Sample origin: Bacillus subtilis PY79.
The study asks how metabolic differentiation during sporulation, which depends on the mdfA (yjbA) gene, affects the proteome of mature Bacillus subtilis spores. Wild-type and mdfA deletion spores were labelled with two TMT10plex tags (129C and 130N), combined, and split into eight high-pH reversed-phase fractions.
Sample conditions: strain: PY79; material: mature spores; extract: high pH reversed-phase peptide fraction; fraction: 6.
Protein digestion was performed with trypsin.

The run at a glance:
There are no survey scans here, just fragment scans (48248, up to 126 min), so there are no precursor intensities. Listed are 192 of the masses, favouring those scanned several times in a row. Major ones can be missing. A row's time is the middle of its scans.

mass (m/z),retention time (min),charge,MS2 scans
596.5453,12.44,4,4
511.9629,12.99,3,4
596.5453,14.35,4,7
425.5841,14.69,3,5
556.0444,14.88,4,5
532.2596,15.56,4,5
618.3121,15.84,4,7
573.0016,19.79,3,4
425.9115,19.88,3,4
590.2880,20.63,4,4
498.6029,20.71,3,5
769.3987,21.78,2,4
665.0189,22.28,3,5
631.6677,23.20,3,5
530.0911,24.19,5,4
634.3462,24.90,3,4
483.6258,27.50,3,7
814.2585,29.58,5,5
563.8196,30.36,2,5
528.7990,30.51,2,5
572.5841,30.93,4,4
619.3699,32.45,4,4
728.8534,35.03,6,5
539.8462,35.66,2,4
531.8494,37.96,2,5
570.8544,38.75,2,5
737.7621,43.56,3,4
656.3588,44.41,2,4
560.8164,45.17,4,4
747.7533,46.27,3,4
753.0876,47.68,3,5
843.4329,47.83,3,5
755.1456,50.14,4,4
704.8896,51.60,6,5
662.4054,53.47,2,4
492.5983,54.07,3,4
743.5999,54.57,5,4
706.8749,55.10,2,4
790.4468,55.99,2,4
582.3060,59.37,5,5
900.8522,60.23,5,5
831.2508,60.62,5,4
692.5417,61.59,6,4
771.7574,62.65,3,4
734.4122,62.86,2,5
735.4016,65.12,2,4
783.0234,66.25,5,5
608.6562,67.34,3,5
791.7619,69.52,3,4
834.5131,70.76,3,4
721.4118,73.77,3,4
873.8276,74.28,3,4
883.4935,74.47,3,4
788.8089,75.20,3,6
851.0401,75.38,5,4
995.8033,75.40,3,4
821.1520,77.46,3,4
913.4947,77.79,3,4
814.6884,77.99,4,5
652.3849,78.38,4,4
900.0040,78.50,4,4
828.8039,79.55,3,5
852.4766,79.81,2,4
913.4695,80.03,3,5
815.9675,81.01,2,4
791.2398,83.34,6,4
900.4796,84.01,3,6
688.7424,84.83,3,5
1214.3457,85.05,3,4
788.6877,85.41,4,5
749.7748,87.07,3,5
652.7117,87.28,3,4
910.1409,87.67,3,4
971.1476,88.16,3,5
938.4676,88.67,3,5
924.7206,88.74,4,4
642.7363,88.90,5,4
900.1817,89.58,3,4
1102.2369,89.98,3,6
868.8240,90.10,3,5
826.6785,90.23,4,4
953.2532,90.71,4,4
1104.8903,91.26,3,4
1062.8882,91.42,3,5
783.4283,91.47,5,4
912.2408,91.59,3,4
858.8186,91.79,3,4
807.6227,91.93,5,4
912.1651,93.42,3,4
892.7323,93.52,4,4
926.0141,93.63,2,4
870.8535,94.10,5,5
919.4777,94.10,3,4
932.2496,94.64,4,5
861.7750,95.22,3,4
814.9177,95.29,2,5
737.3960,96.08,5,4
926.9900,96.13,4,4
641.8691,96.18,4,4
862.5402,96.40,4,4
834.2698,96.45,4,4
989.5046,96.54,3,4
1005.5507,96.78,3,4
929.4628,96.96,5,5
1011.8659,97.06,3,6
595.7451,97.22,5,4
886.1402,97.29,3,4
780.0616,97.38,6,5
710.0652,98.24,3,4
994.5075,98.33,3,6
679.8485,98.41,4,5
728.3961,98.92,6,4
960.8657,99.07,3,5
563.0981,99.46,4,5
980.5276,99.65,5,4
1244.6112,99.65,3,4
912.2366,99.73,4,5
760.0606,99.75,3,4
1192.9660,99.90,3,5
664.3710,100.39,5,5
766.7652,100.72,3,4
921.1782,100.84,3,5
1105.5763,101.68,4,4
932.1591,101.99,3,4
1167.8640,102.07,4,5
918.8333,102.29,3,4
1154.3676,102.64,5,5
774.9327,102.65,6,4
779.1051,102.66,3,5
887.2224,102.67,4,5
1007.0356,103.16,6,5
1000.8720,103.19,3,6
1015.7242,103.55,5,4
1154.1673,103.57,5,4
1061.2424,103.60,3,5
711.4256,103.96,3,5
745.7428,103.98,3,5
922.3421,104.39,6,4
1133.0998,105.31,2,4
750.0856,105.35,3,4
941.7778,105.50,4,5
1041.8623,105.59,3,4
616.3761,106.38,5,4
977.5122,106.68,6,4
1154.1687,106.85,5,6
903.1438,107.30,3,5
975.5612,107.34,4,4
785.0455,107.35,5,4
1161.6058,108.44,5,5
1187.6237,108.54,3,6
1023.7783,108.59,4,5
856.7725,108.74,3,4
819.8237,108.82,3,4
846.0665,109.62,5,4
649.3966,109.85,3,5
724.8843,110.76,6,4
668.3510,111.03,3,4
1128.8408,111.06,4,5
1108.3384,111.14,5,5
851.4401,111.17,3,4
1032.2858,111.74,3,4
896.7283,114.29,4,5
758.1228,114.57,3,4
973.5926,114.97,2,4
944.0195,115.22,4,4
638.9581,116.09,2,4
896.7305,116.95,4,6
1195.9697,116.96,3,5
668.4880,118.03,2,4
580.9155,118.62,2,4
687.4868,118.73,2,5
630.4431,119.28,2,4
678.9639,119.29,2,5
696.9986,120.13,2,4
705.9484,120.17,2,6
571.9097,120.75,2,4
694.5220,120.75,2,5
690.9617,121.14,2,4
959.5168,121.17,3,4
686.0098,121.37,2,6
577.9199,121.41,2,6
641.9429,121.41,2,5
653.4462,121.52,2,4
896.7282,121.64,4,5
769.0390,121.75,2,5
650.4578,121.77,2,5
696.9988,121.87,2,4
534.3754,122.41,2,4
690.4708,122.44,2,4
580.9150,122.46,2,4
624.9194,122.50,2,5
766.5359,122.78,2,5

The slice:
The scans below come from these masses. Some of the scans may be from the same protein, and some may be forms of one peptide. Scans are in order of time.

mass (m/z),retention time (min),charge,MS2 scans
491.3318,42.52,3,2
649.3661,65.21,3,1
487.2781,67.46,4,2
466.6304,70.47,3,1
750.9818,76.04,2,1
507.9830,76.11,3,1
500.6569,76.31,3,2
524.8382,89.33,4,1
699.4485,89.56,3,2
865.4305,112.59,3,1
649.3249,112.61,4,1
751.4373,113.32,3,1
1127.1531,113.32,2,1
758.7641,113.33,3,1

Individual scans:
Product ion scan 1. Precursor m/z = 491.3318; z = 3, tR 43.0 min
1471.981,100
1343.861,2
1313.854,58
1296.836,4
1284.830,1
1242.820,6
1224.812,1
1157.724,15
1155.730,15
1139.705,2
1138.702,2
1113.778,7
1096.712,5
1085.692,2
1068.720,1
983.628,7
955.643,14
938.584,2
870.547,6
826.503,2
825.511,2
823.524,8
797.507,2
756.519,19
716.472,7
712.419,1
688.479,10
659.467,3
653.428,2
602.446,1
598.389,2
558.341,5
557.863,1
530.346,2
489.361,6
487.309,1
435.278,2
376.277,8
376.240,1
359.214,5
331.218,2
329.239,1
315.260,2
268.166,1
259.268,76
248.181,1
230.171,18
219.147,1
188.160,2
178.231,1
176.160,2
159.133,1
Suggested sequence: (tmt)-EK(tmt)PGILK(tmt) (confidence 99%)
From: Uncharacterized protein YutG (yutG, O32124)
Peaks accounted for:
- y1, 376.277
- y2, 489.361
- y3, 602.446
- y4, 659.467
- y5, 756.519
- y6, 1113.778
- b1, 359.214
- b2, 716.472
- b4, 870.547
- b5, 983.628
- b6, 1096.712
- a1, 331.218
- a2, 688.479
- a6, 1068.720
- precursor, 1471.981
- whole tag, 230.171

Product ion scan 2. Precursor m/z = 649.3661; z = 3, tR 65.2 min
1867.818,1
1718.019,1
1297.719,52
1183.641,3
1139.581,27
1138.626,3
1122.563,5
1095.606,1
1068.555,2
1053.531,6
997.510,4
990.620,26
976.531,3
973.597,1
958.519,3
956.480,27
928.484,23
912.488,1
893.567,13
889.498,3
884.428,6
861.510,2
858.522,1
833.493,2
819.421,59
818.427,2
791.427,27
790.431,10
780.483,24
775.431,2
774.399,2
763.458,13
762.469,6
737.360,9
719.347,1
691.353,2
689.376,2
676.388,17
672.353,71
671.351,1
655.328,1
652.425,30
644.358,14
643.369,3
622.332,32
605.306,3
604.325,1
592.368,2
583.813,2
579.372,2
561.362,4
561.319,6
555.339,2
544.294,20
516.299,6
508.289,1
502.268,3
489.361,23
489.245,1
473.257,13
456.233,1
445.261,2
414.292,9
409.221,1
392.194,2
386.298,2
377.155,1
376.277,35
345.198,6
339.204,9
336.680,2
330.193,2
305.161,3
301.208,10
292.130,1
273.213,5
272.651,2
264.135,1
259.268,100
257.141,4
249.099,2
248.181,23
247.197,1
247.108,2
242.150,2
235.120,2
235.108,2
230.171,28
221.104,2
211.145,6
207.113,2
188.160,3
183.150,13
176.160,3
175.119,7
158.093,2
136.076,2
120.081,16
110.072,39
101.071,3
Suggested sequence: (tmt)-N(deam)QAQFHPLQYLK(tmt) (confidence 98%)
From: Putative Rieske 2Fe-2S iron-sulfur protein YhfW (yhfW, O07622)
Peaks accounted for:
- y1, 376.277
- y2, 489.361
- y3, 652.425
- y4, 780.483
- y5, 893.567
- y6, 990.620
- b1, 345.198
- b2, 473.257
- b3, 544.294
- b4, 672.353
- b5, 819.421
- b6, 956.480
- b7, 1053.531
- b8 2+, 583.813
- y4-H2O, 762.469
- y4-NH3, 763.458
- y6-NH3, 973.597
- b2-NH3, 456.233
- b4-NH3, 655.328
- a2, 445.261
- a3, 516.299
- a4, 644.358
- a5, 791.427
- a6, 928.484
- precursor-H2O 3+, 643.369
- int PL-CO, 183.150
- int PL, 211.145
- int HP, 235.120
- int LQ, 242.150
- int QY-CO, 264.135
- int QY, 292.130
- int PLQ, 339.204
- int PLQY, 502.268
- imm(Q), 101.071
- imm(H), 110.072
- imm(F), 120.081
- imm(Y), 136.076
- whole tag, 230.171

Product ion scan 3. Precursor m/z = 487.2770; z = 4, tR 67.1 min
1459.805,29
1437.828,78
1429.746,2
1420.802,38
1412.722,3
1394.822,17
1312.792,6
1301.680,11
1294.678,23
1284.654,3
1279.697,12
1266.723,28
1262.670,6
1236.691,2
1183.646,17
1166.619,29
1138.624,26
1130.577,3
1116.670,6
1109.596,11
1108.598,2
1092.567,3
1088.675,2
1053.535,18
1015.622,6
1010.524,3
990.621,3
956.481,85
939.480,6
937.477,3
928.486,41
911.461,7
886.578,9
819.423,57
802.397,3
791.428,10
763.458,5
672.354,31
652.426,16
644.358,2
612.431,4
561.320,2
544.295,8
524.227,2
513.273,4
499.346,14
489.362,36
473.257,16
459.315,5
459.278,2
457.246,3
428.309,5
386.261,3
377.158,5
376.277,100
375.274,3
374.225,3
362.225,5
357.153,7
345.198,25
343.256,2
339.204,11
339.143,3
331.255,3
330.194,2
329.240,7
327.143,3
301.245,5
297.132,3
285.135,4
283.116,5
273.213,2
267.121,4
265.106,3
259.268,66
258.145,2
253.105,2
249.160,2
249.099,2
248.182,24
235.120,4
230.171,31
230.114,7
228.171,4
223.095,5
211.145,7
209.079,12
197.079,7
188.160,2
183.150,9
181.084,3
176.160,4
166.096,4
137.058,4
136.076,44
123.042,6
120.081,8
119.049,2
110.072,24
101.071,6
Same neutral mass as scan 2, in a different charge state, but 2 min later. Shared peaks include scan 2's b4, b5, b6, b7, y1, y2, y3 and y6.
Suggested sequence: (tmt)-N(deam)QAQFHPLQYLK(tmt) (confidence 99%)
From: Putative Rieske 2Fe-2S iron-sulfur protein YhfW (yhfW, O07622)
Peaks accounted for:
- y1, 376.277
- y2, 489.362
- y3, 652.426
- y6, 990.621
- b1, 345.198
- b2, 473.257
- b3, 544.295
- b4, 672.354
- b5, 819.423
- b6, 956.481
- b7, 1053.535
- b8, 1166.619
- b9, 1294.678
- y4-NH3, 763.458
- b5-NH3, 802.397
- a4, 644.358
- a5, 791.428
- a6, 928.486
- a8, 1138.624
- int PL-CO, 183.150
- int PL, 211.145
- int HP, 235.120
- int FH, 285.135
- int PLQ, 339.204
- imm(Q), 101.071
- imm(H), 110.072
- imm(F), 120.081
- imm(Y), 136.076
- whole tag, 230.171

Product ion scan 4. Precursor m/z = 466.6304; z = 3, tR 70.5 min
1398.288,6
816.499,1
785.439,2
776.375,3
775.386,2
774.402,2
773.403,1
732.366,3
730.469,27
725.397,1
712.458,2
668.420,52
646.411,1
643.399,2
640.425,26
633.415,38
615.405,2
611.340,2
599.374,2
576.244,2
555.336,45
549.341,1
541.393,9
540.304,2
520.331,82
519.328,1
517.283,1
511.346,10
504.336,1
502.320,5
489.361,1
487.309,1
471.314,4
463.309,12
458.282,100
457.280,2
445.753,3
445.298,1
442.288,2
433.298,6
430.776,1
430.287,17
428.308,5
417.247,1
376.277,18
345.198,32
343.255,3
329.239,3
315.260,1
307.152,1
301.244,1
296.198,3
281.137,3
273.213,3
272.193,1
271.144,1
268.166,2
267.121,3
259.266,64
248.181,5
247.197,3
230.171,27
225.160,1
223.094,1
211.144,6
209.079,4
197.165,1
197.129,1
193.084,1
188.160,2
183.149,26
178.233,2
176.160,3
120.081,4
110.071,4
Suggested sequence: (tmt)-DLPIPLGSK(tmt) (confidence 99%)
From: Putative Rieske 2Fe-2S iron-sulfur protein YhfW (yhfW, O07622)
Peaks accounted for:
- y1, 376.277
- y2, 463.309
- y3, 520.331
- y4, 633.415
- y5, 730.469
- b1, 345.198
- b2, 458.282
- b3, 555.336
- b4, 668.420
- y2-H2O, 445.298
- y3-H2O, 502.320
- y4-H2O, 615.405
- y5-H2O, 712.458
- a2, 430.287
- a4, 640.425
- int LP-CO, 183.149
- int LP, 211.144
- int PLG, 268.166
- whole tag, 230.171

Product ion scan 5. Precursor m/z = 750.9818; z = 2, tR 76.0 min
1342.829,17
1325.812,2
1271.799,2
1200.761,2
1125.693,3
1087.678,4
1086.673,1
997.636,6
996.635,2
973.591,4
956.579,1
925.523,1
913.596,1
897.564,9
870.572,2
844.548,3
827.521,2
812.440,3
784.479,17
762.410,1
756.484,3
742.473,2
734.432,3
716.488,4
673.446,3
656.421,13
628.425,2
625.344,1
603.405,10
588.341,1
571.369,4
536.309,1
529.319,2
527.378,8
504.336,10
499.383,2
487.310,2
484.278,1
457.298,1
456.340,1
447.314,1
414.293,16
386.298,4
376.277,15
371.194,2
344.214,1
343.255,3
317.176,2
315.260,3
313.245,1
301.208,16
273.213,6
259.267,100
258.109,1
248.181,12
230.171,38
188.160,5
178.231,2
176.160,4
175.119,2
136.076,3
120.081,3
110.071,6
Suggested sequence: (tmt)-ALLEQIVQK(tmt) at M+1 (confidence 99%)
From: Putative Rieske 2Fe-2S iron-sulfur protein YhfW (yhfW, O07622)
Peaks accounted for:
- y1, 376.277
- y2, 504.336
- y3, 603.405
- y4, 716.488
- y5, 844.548
- y6, 973.591
- y7, 1086.673
- b1, 301.208
- b2, 414.293
- b3, 527.378
- b4, 656.421
- b5, 784.479
- b6, 897.564
- b7, 996.635
- y2-NH3, 487.310
- y5-NH3, 827.521
- a1, 273.213
- a2, 386.298
- a3, 499.383
- a4, 628.425
- a5, 756.484
- int LEQ, 371.194
- int LLEQ, 484.278
- whole tag, 230.171
- b7 13C, 997.636
- y7 13C, 1087.678

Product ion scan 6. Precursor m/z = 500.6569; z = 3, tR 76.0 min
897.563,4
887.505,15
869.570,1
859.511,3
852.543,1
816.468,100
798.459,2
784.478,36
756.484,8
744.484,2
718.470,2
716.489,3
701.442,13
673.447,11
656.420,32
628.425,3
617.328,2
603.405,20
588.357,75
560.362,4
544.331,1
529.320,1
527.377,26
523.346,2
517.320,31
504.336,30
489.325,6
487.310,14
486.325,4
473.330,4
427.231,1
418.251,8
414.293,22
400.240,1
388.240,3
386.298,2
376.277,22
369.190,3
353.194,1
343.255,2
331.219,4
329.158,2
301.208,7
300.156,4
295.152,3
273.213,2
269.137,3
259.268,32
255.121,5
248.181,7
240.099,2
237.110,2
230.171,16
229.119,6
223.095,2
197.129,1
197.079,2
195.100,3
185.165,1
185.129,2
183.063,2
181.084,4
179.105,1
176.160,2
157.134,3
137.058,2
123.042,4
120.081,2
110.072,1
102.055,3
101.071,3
Suggested sequence: (tmt)-ALLEQIVQK(tmt) (confidence 99%)
From: Putative Rieske 2Fe-2S iron-sulfur protein YhfW (yhfW, O07622)
Peaks accounted for:
- y1, 376.277
- y2, 504.336
- y3, 603.405
- y4, 716.489
- b1, 301.208
- b2, 414.293
- b3, 527.377
- b4, 656.420
- b5, 784.478
- b6, 897.563
- y2-H2O, 486.325
- y2-NH3, 487.310
- a1, 273.213
- a2, 386.298
- a4, 628.425
- a5, 756.484
- a6, 869.570
- imm(Q), 101.071
- imm(E), 102.055
- whole tag, 230.171

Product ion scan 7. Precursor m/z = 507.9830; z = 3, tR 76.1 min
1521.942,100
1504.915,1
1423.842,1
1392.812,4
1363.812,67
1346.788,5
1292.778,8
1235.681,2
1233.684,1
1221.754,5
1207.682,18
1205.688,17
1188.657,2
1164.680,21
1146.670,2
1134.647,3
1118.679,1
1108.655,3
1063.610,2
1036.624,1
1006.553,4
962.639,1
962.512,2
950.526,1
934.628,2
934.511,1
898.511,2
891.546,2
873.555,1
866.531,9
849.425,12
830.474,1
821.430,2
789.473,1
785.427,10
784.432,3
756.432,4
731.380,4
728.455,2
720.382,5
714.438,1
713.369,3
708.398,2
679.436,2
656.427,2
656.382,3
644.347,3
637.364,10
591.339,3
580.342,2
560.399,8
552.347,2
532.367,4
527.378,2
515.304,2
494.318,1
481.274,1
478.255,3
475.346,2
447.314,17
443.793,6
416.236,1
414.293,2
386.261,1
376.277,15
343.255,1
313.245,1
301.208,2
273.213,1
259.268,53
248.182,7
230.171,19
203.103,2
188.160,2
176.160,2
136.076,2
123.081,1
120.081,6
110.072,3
Suggested sequence: none found

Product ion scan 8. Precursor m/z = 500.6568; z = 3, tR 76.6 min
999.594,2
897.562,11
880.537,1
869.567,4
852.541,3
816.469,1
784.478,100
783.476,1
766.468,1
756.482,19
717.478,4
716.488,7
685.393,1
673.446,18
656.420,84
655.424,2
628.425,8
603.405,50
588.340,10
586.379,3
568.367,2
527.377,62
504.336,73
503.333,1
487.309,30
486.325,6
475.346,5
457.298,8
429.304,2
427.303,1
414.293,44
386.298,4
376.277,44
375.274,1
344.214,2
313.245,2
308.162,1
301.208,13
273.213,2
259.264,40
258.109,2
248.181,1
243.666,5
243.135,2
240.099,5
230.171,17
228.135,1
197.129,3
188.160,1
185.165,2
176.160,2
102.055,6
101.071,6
The same precursor as scan 6. The peaks in common include scan 6's b3, b4, b5, b6, y1, y2, y3 and y4.
Suggested sequence: (tmt)-ALLEQIVQK(tmt) (confidence 99%)
From: Putative Rieske 2Fe-2S iron-sulfur protein YhfW (yhfW, O07622)
Peaks accounted for:
- y1, 376.277
- y2, 504.336
- y3, 603.405
- y4, 716.488
- b1, 301.208
- b2, 414.293
- b3, 527.377
- b4, 656.420
- b5, 784.478
- b6, 897.562
- y2-H2O, 486.325
- y2-NH3, 487.309
- y3-NH3, 586.379
- b5-H2O, 766.468
- b6-NH3, 880.537
- a1, 273.213
- a2, 386.298
- a4, 628.425
- a5, 756.482
- a6, 869.567
- int VQ, 228.135
- int EQ-H2O, 240.099
- int LE, 243.135
- int EQ, 258.109
- imm(Q), 101.071
- imm(E), 102.055
- whole tag, 230.171

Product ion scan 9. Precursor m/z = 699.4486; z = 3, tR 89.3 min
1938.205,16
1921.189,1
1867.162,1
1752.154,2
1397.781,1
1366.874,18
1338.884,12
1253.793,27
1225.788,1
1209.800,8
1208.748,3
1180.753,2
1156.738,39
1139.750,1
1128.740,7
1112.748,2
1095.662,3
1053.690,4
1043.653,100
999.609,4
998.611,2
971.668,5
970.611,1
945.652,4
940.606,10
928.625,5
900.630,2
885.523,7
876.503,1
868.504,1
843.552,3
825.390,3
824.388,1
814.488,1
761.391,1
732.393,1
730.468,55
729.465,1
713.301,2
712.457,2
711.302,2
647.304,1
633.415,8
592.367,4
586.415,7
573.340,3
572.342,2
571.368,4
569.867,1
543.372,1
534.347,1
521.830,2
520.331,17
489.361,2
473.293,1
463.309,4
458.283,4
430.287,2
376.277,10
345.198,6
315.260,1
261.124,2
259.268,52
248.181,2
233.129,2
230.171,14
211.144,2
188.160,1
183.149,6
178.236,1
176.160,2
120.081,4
Against scan 4, the neutral mass is about 698.45 Da heavier. Recurring here: scan 4's b1, b2, y1, y2, y3, y4 and y5. Moved by the same mass: that scan's b3 to 1253.793 (b7 here), b4 to 1366.874 (b8 here).
Suggested sequence: (tmt)-DLIK(tmt)DLPIPLGSK(tmt) (confidence 99%)
From: Putative Rieske 2Fe-2S iron-sulfur protein YhfW (yhfW, O07622)
Peaks accounted for:
- y1, 376.277
- y2, 463.309
- y3, 520.331
- y4, 633.415
- y5, 730.468
- y6, 843.552
- y7, 940.606
- y8, 1053.690
- y12, 1752.154
- b1, 345.198
- b2, 458.283
- b3, 571.368
- b4, 928.625
- b5, 1043.653
- b6, 1156.738
- b7, 1253.793
- b8, 1366.874
- y5-H2O, 712.457
- b6-H2O 2+, 569.867
- a2, 430.287
- a3, 543.372
- a4, 900.630
- a6, 1128.740
- a7, 1225.788
- a8, 1338.884
- int LP-CO, 183.149
- int LP, 211.144
- int K(tmt)D, 473.293
- whole tag, 230.171

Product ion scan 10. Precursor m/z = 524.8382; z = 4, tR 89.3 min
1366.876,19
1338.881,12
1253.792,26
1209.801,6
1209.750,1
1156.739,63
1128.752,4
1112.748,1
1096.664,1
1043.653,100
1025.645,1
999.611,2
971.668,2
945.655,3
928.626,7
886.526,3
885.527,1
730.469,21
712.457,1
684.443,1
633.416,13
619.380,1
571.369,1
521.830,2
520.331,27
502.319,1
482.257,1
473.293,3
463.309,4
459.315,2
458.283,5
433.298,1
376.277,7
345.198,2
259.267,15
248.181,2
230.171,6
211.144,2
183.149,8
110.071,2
Same neutral mass as scan 9, in a different charge state and at about the same time. Shared peaks include scan 9's b6, b7, b8, y1, y2, y3, y4 and y5.
Suggested sequence: (tmt)-DLIK(tmt)DLPIPLGSK(tmt) (confidence 99%)
From: Putative Rieske 2Fe-2S iron-sulfur protein YhfW (yhfW, O07622)
Peaks accounted for:
- y1, 376.277
- y2, 463.309
- y3, 520.331
- y4, 633.416
- y5, 730.469
- b1, 345.198
- b2, 458.283
- b3, 571.369
- b4, 928.626
- b5, 1043.653
- b6, 1156.739
- b7, 1253.792
- b8, 1366.876
- y3-H2O, 502.319
- y5-H2O, 712.457
- b5-H2O, 1025.645
- a8, 1338.881
- int LP-CO, 183.149
- int LP, 211.144
- int K(tmt)D, 473.293
- whole tag, 230.171

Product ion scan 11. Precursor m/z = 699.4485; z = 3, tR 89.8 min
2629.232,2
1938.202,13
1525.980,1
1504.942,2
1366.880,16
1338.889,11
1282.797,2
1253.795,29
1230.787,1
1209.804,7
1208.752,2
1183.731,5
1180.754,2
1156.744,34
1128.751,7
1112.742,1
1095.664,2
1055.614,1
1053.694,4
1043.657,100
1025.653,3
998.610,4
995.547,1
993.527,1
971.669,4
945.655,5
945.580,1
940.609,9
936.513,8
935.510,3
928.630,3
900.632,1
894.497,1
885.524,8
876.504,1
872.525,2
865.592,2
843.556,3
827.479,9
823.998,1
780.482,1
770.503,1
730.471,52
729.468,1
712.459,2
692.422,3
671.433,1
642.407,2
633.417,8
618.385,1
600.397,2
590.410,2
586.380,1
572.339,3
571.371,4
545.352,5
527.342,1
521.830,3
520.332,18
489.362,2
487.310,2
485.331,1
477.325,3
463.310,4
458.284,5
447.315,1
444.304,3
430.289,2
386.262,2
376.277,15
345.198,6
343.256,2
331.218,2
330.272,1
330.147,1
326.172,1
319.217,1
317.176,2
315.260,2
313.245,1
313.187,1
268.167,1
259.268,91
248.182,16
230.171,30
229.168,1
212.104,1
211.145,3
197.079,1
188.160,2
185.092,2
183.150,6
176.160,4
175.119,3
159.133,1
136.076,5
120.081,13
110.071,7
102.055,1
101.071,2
Same neutral mass as scan 10, at another charge and at about the same time. The peaks in common include that scan's b6, b7, b8, y1, y2, y3, y4 and y5.
Suggested sequence: (tmt)-DLIK(tmt)DLPIPLGSK(tmt) (confidence 99%)
From: Putative Rieske 2Fe-2S iron-sulfur protein YhfW (yhfW, O07622)
Peaks accounted for:
- y1, 376.277
- y2, 463.310
- y3, 520.332
- y4, 633.417
- y5, 730.471
- y6, 843.556
- y7, 940.609
- y8, 1053.694
- y10, 1525.980
- b1, 345.198
- b2, 458.284
- b3, 571.371
- b4, 928.630
- b5, 1043.657
- b6, 1156.744
- b7, 1253.795
- b8, 1366.880
- y5-H2O, 712.459
- b5-H2O, 1025.653
- a2, 430.289
- a4, 900.632
- a6, 1128.751
- a8, 1338.889
- int LP-CO, 183.150
- int LP, 211.145
- int PLG, 268.167
- int DLP, 326.172
- int IK(tmt)D, 586.380
- whole tag, 230.171

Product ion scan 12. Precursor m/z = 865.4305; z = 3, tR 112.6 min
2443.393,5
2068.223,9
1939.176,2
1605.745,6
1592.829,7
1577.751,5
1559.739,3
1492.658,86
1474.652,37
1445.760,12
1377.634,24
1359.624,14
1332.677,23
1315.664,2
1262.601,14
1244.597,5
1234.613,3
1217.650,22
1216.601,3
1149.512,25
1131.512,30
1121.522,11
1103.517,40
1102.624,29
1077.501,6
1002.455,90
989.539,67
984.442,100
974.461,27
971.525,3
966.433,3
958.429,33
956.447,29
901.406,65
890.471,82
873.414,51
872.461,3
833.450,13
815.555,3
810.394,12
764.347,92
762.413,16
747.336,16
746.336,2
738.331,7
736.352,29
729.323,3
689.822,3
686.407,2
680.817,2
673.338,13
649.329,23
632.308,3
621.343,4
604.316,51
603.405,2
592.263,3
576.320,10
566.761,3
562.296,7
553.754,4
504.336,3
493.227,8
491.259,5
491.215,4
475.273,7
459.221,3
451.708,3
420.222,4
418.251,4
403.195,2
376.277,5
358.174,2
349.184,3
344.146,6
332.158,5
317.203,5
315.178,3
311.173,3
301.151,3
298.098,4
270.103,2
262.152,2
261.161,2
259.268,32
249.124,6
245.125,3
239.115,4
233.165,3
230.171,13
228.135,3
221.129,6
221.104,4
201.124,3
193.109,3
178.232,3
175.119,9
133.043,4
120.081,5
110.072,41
Suggested sequence: (tmt)-STGEC(cam)HTFLDDIVGAISAAASSR (confidence 99%)
From: Uncharacterized protein YutG (yutG, O32124)
Peaks accounted for:
- y1, 175.119
- y2, 262.152
- y3, 349.184
- y4, 420.222
- y5, 491.259
- y6, 562.296
- y7, 649.329
- y8, 762.413
- y9, 833.450
- y10, 890.471
- y11, 989.539
- y12, 1102.624
- y13, 1217.650
- y14, 1332.677
- y15, 1445.760
- y16, 1592.829
- b1, 317.203
- b2, 418.251
- b3, 475.273
- b4, 604.316
- b5, 764.347
- b6, 901.406
- b7, 1002.455
- b8, 1149.512
- b9, 1262.601
- b10, 1377.634
- b11, 1492.658
- b12, 1605.745
- y2-NH3, 245.125
- y3-NH3, 332.158
- y4-NH3, 403.195
- y7-NH3, 632.308
- y10-H2O, 872.461
- y11-H2O, 971.525
- y14-NH3, 1315.664
- b5-H2O, 746.336
- b7-H2O, 984.442
- b8-H2O, 1131.512
- b9-H2O, 1244.597
- b10-H2O, 1359.624
- b11-H2O, 1474.652
- a4, 576.320
- a5, 736.352
- a6, 873.414
- a7, 974.461
- a8, 1121.522
- a9, 1234.613
- a12, 1577.751
- int IS, 201.124
- int HT-H2O, 221.104
- int TF-CO, 221.129
- int VGA, 228.135
- int FL-CO, 233.165
- int HT, 239.115
- int TF, 249.124
- int FL, 261.161
- int C(cam)H-CO, 270.103
- int C(cam)H, 298.098
- int SAAA, 301.151
- int LDD, 344.146
- int FLDD, 491.215
- imm(H), 110.072
- imm(F), 120.081
- imm(C(cam)), 133.043
- whole tag, 230.171

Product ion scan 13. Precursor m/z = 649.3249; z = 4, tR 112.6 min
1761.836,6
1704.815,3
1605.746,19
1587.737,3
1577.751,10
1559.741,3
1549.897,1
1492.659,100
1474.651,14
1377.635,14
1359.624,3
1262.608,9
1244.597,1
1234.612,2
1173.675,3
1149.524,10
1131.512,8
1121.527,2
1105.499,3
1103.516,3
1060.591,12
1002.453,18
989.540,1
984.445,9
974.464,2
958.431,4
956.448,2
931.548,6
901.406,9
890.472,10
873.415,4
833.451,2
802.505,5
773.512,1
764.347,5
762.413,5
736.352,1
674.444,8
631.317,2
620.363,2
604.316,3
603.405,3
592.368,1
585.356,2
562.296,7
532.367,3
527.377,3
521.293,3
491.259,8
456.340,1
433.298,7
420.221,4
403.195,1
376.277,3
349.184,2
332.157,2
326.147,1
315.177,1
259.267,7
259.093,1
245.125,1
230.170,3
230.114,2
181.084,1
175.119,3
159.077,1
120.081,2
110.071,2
Same neutral mass as scan 12, at another charge and at about the same time. Recurring here: scan 12's y3, y4, y5, y6, y8, y9, y10 and y11.
Suggested sequence: (tmt)-STGEC(cam)HTFLDDIVGAISAAASSR (confidence 99%)
From: Uncharacterized protein YutG (yutG, O32124)
Peaks accounted for:
- y1, 175.119
- y3, 349.184
- y4, 420.221
- y5, 491.259
- y6, 562.296
- y8, 762.413
- y9, 833.451
- y10, 890.472
- y11, 989.540
- b4, 604.316
- b5, 764.347
- b6, 901.406
- b7, 1002.453
- b8, 1149.524
- b9, 1262.608
- b10, 1377.635
- b11, 1492.659
- b12, 1605.746
- b13, 1704.815
- b14, 1761.836
- y2-NH3, 245.125
- y3-NH3, 332.157
- y4-NH3, 403.195
- y7-H2O, 631.317
- b7-H2O, 984.445
- b8-H2O, 1131.512
- b9-H2O, 1244.597
- b10-H2O, 1359.624
- b11-H2O, 1474.651
- b12-H2O, 1587.737
- a5, 736.352
- a6, 873.415
- a7, 974.464
- a8, 1121.527
- a9, 1234.612
- a12, 1577.751
- int TG, 159.077
- int SAA, 230.114
- imm(H), 110.071
- imm(F), 120.081
- whole tag, 230.170

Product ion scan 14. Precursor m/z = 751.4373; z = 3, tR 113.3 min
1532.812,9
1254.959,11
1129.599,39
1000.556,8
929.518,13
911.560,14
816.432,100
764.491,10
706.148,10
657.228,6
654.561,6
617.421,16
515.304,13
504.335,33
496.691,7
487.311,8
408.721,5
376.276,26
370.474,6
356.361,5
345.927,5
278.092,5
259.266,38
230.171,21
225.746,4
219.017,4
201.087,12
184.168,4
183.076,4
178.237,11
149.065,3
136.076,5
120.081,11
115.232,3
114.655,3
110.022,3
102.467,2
Suggested sequence: (tmt)-GVEVSDIAELVFFLQK(tmt) (confidence 99%)
From: Uncharacterized protein YutG (yutG, O32124)
Peaks accounted for:
- y1, 376.276
- y2, 504.335
- y3, 617.421
- y4, 764.491
- y5, 911.560
- b3, 515.304
- b6, 816.432
- b7, 929.518
- b8, 1000.556
- b9, 1129.599
- a3, 487.311
- int AE-H2O, 183.076
- int AE, 201.087
- imm(F), 120.081
- whole tag, 230.171

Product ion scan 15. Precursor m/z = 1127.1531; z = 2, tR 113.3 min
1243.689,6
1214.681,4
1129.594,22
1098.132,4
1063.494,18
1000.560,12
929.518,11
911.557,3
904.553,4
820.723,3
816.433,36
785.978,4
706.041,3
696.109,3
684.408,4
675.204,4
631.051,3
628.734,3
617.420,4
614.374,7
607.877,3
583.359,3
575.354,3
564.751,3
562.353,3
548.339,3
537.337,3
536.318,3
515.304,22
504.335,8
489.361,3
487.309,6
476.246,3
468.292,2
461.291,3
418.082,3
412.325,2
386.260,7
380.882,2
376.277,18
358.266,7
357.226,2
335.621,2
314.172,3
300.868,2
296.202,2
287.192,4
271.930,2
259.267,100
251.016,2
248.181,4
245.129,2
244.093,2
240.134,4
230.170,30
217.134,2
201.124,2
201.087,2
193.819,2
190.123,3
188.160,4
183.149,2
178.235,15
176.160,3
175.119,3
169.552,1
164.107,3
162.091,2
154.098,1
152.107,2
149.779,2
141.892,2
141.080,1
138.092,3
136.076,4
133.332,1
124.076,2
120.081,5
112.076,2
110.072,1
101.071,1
Suggested sequence: (tmt)-GVEVSDIAELVFFLQK(tmt) at M+1 (confidence 99%)
From: Uncharacterized protein YutG (yutG, O32124)
Peaks accounted for:
- y1, 376.277
- y2, 504.335
- y3, 617.420
- y5, 911.557
- b1, 287.192
- b2, 386.260
- b3, 515.304
- b4, 614.374
- b6, 816.433
- b7, 929.518
- b8, 1000.560
- b9, 1129.594
- a2, 358.266
- a3, 487.309
- int IAE, 314.172
- imm(Q), 101.071
- imm(F), 120.081
- whole tag, 230.170

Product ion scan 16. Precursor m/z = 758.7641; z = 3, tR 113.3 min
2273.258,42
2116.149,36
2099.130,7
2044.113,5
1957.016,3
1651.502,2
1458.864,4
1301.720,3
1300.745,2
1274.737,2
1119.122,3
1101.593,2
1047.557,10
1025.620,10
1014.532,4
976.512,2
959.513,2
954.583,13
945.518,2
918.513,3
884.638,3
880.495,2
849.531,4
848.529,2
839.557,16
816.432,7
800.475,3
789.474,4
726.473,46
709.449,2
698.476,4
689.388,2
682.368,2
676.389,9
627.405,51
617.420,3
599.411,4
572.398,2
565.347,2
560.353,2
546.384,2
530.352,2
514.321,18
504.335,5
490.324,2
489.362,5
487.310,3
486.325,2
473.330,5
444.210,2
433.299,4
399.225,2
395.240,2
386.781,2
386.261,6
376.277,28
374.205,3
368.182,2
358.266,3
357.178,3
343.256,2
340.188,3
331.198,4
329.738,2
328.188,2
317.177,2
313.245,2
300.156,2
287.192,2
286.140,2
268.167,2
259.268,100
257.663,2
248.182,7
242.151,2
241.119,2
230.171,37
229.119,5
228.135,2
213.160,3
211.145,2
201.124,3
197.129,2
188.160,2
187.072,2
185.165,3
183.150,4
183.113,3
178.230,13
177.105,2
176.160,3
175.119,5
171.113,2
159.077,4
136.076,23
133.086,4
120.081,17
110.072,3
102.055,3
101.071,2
Suggested sequence: (tmt)-GVEVSDIAELVFFLQK(tmt), carrying a sodium ion in place of a proton (+21.982 Da) at an undetermined site (confidence 40%)
From: Uncharacterized protein YutG (yutG, O32124), if the peptide is right
Peaks accounted for:
- y1, 376.277
- y2, 504.335
- y3, 617.420
- y8, 1274.737
- y10, 1458.864
- y13 2+, 880.495
- b1, 287.192
- b2, 386.261
- b6, 816.432
- y2-H2O, 486.325
- y3-H2O, 599.411
- a2, 358.266
- a3, 487.310
- imm(Q), 101.071
- imm(E), 102.055
- imm(F), 120.081
- whole tag, 230.171

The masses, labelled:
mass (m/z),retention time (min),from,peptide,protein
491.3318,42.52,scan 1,(tmt)-EK(tmt)PGILK(tmt),yutG
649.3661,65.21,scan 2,(tmt)-N(deam)QAQFHPLQYLK(tmt),yhfW
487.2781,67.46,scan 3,(tmt)-N(deam)QAQFHPLQYLK(tmt),yhfW
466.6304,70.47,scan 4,(tmt)-DLPIPLGSK(tmt),yhfW
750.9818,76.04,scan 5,(tmt)-ALLEQIVQK(tmt) at M+1,yhfW
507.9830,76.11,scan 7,no label,-
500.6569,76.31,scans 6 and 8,(tmt)-ALLEQIVQK(tmt),yhfW
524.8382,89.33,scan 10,(tmt)-DLIK(tmt)DLPIPLGSK(tmt),yhfW
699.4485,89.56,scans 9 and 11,(tmt)-DLIK(tmt)DLPIPLGSK(tmt),yhfW
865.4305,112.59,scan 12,(tmt)-STGEC(cam)HTFLDDIVGAISAAASSR,yutG
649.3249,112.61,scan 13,(tmt)-STGEC(cam)HTFLDDIVGAISAAASSR,yutG
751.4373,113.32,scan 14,(tmt)-GVEVSDIAELVFFLQK(tmt),yutG
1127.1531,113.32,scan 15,(tmt)-GVEVSDIAELVFFLQK(tmt) at M+1,yutG
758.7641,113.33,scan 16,(tmt)-GVEVSDIAELVFFLQK(tmt) with a sodium ion in place of a proton (+21.982 Da) (unlocalised) (only a guess),"yutG, if the peptide is right"

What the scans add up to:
- Scans 1, 12, 13, 14 and 15: 3 peptides of Uncharacterized protein YutG (yutG, O32124). These scans cover residues 22-37, 123-129 and 135-157 of its 166 residues. Scan 16 may belong here too.
- Scans 2, 3, 4, 5, 6, 8, 9, 10 and 11: 4 peptides of Putative Rieske 2Fe-2S iron-sulfur protein YhfW (yhfW, O07622). These scans cover residues 158-170 and 177-197 of its 509 residues.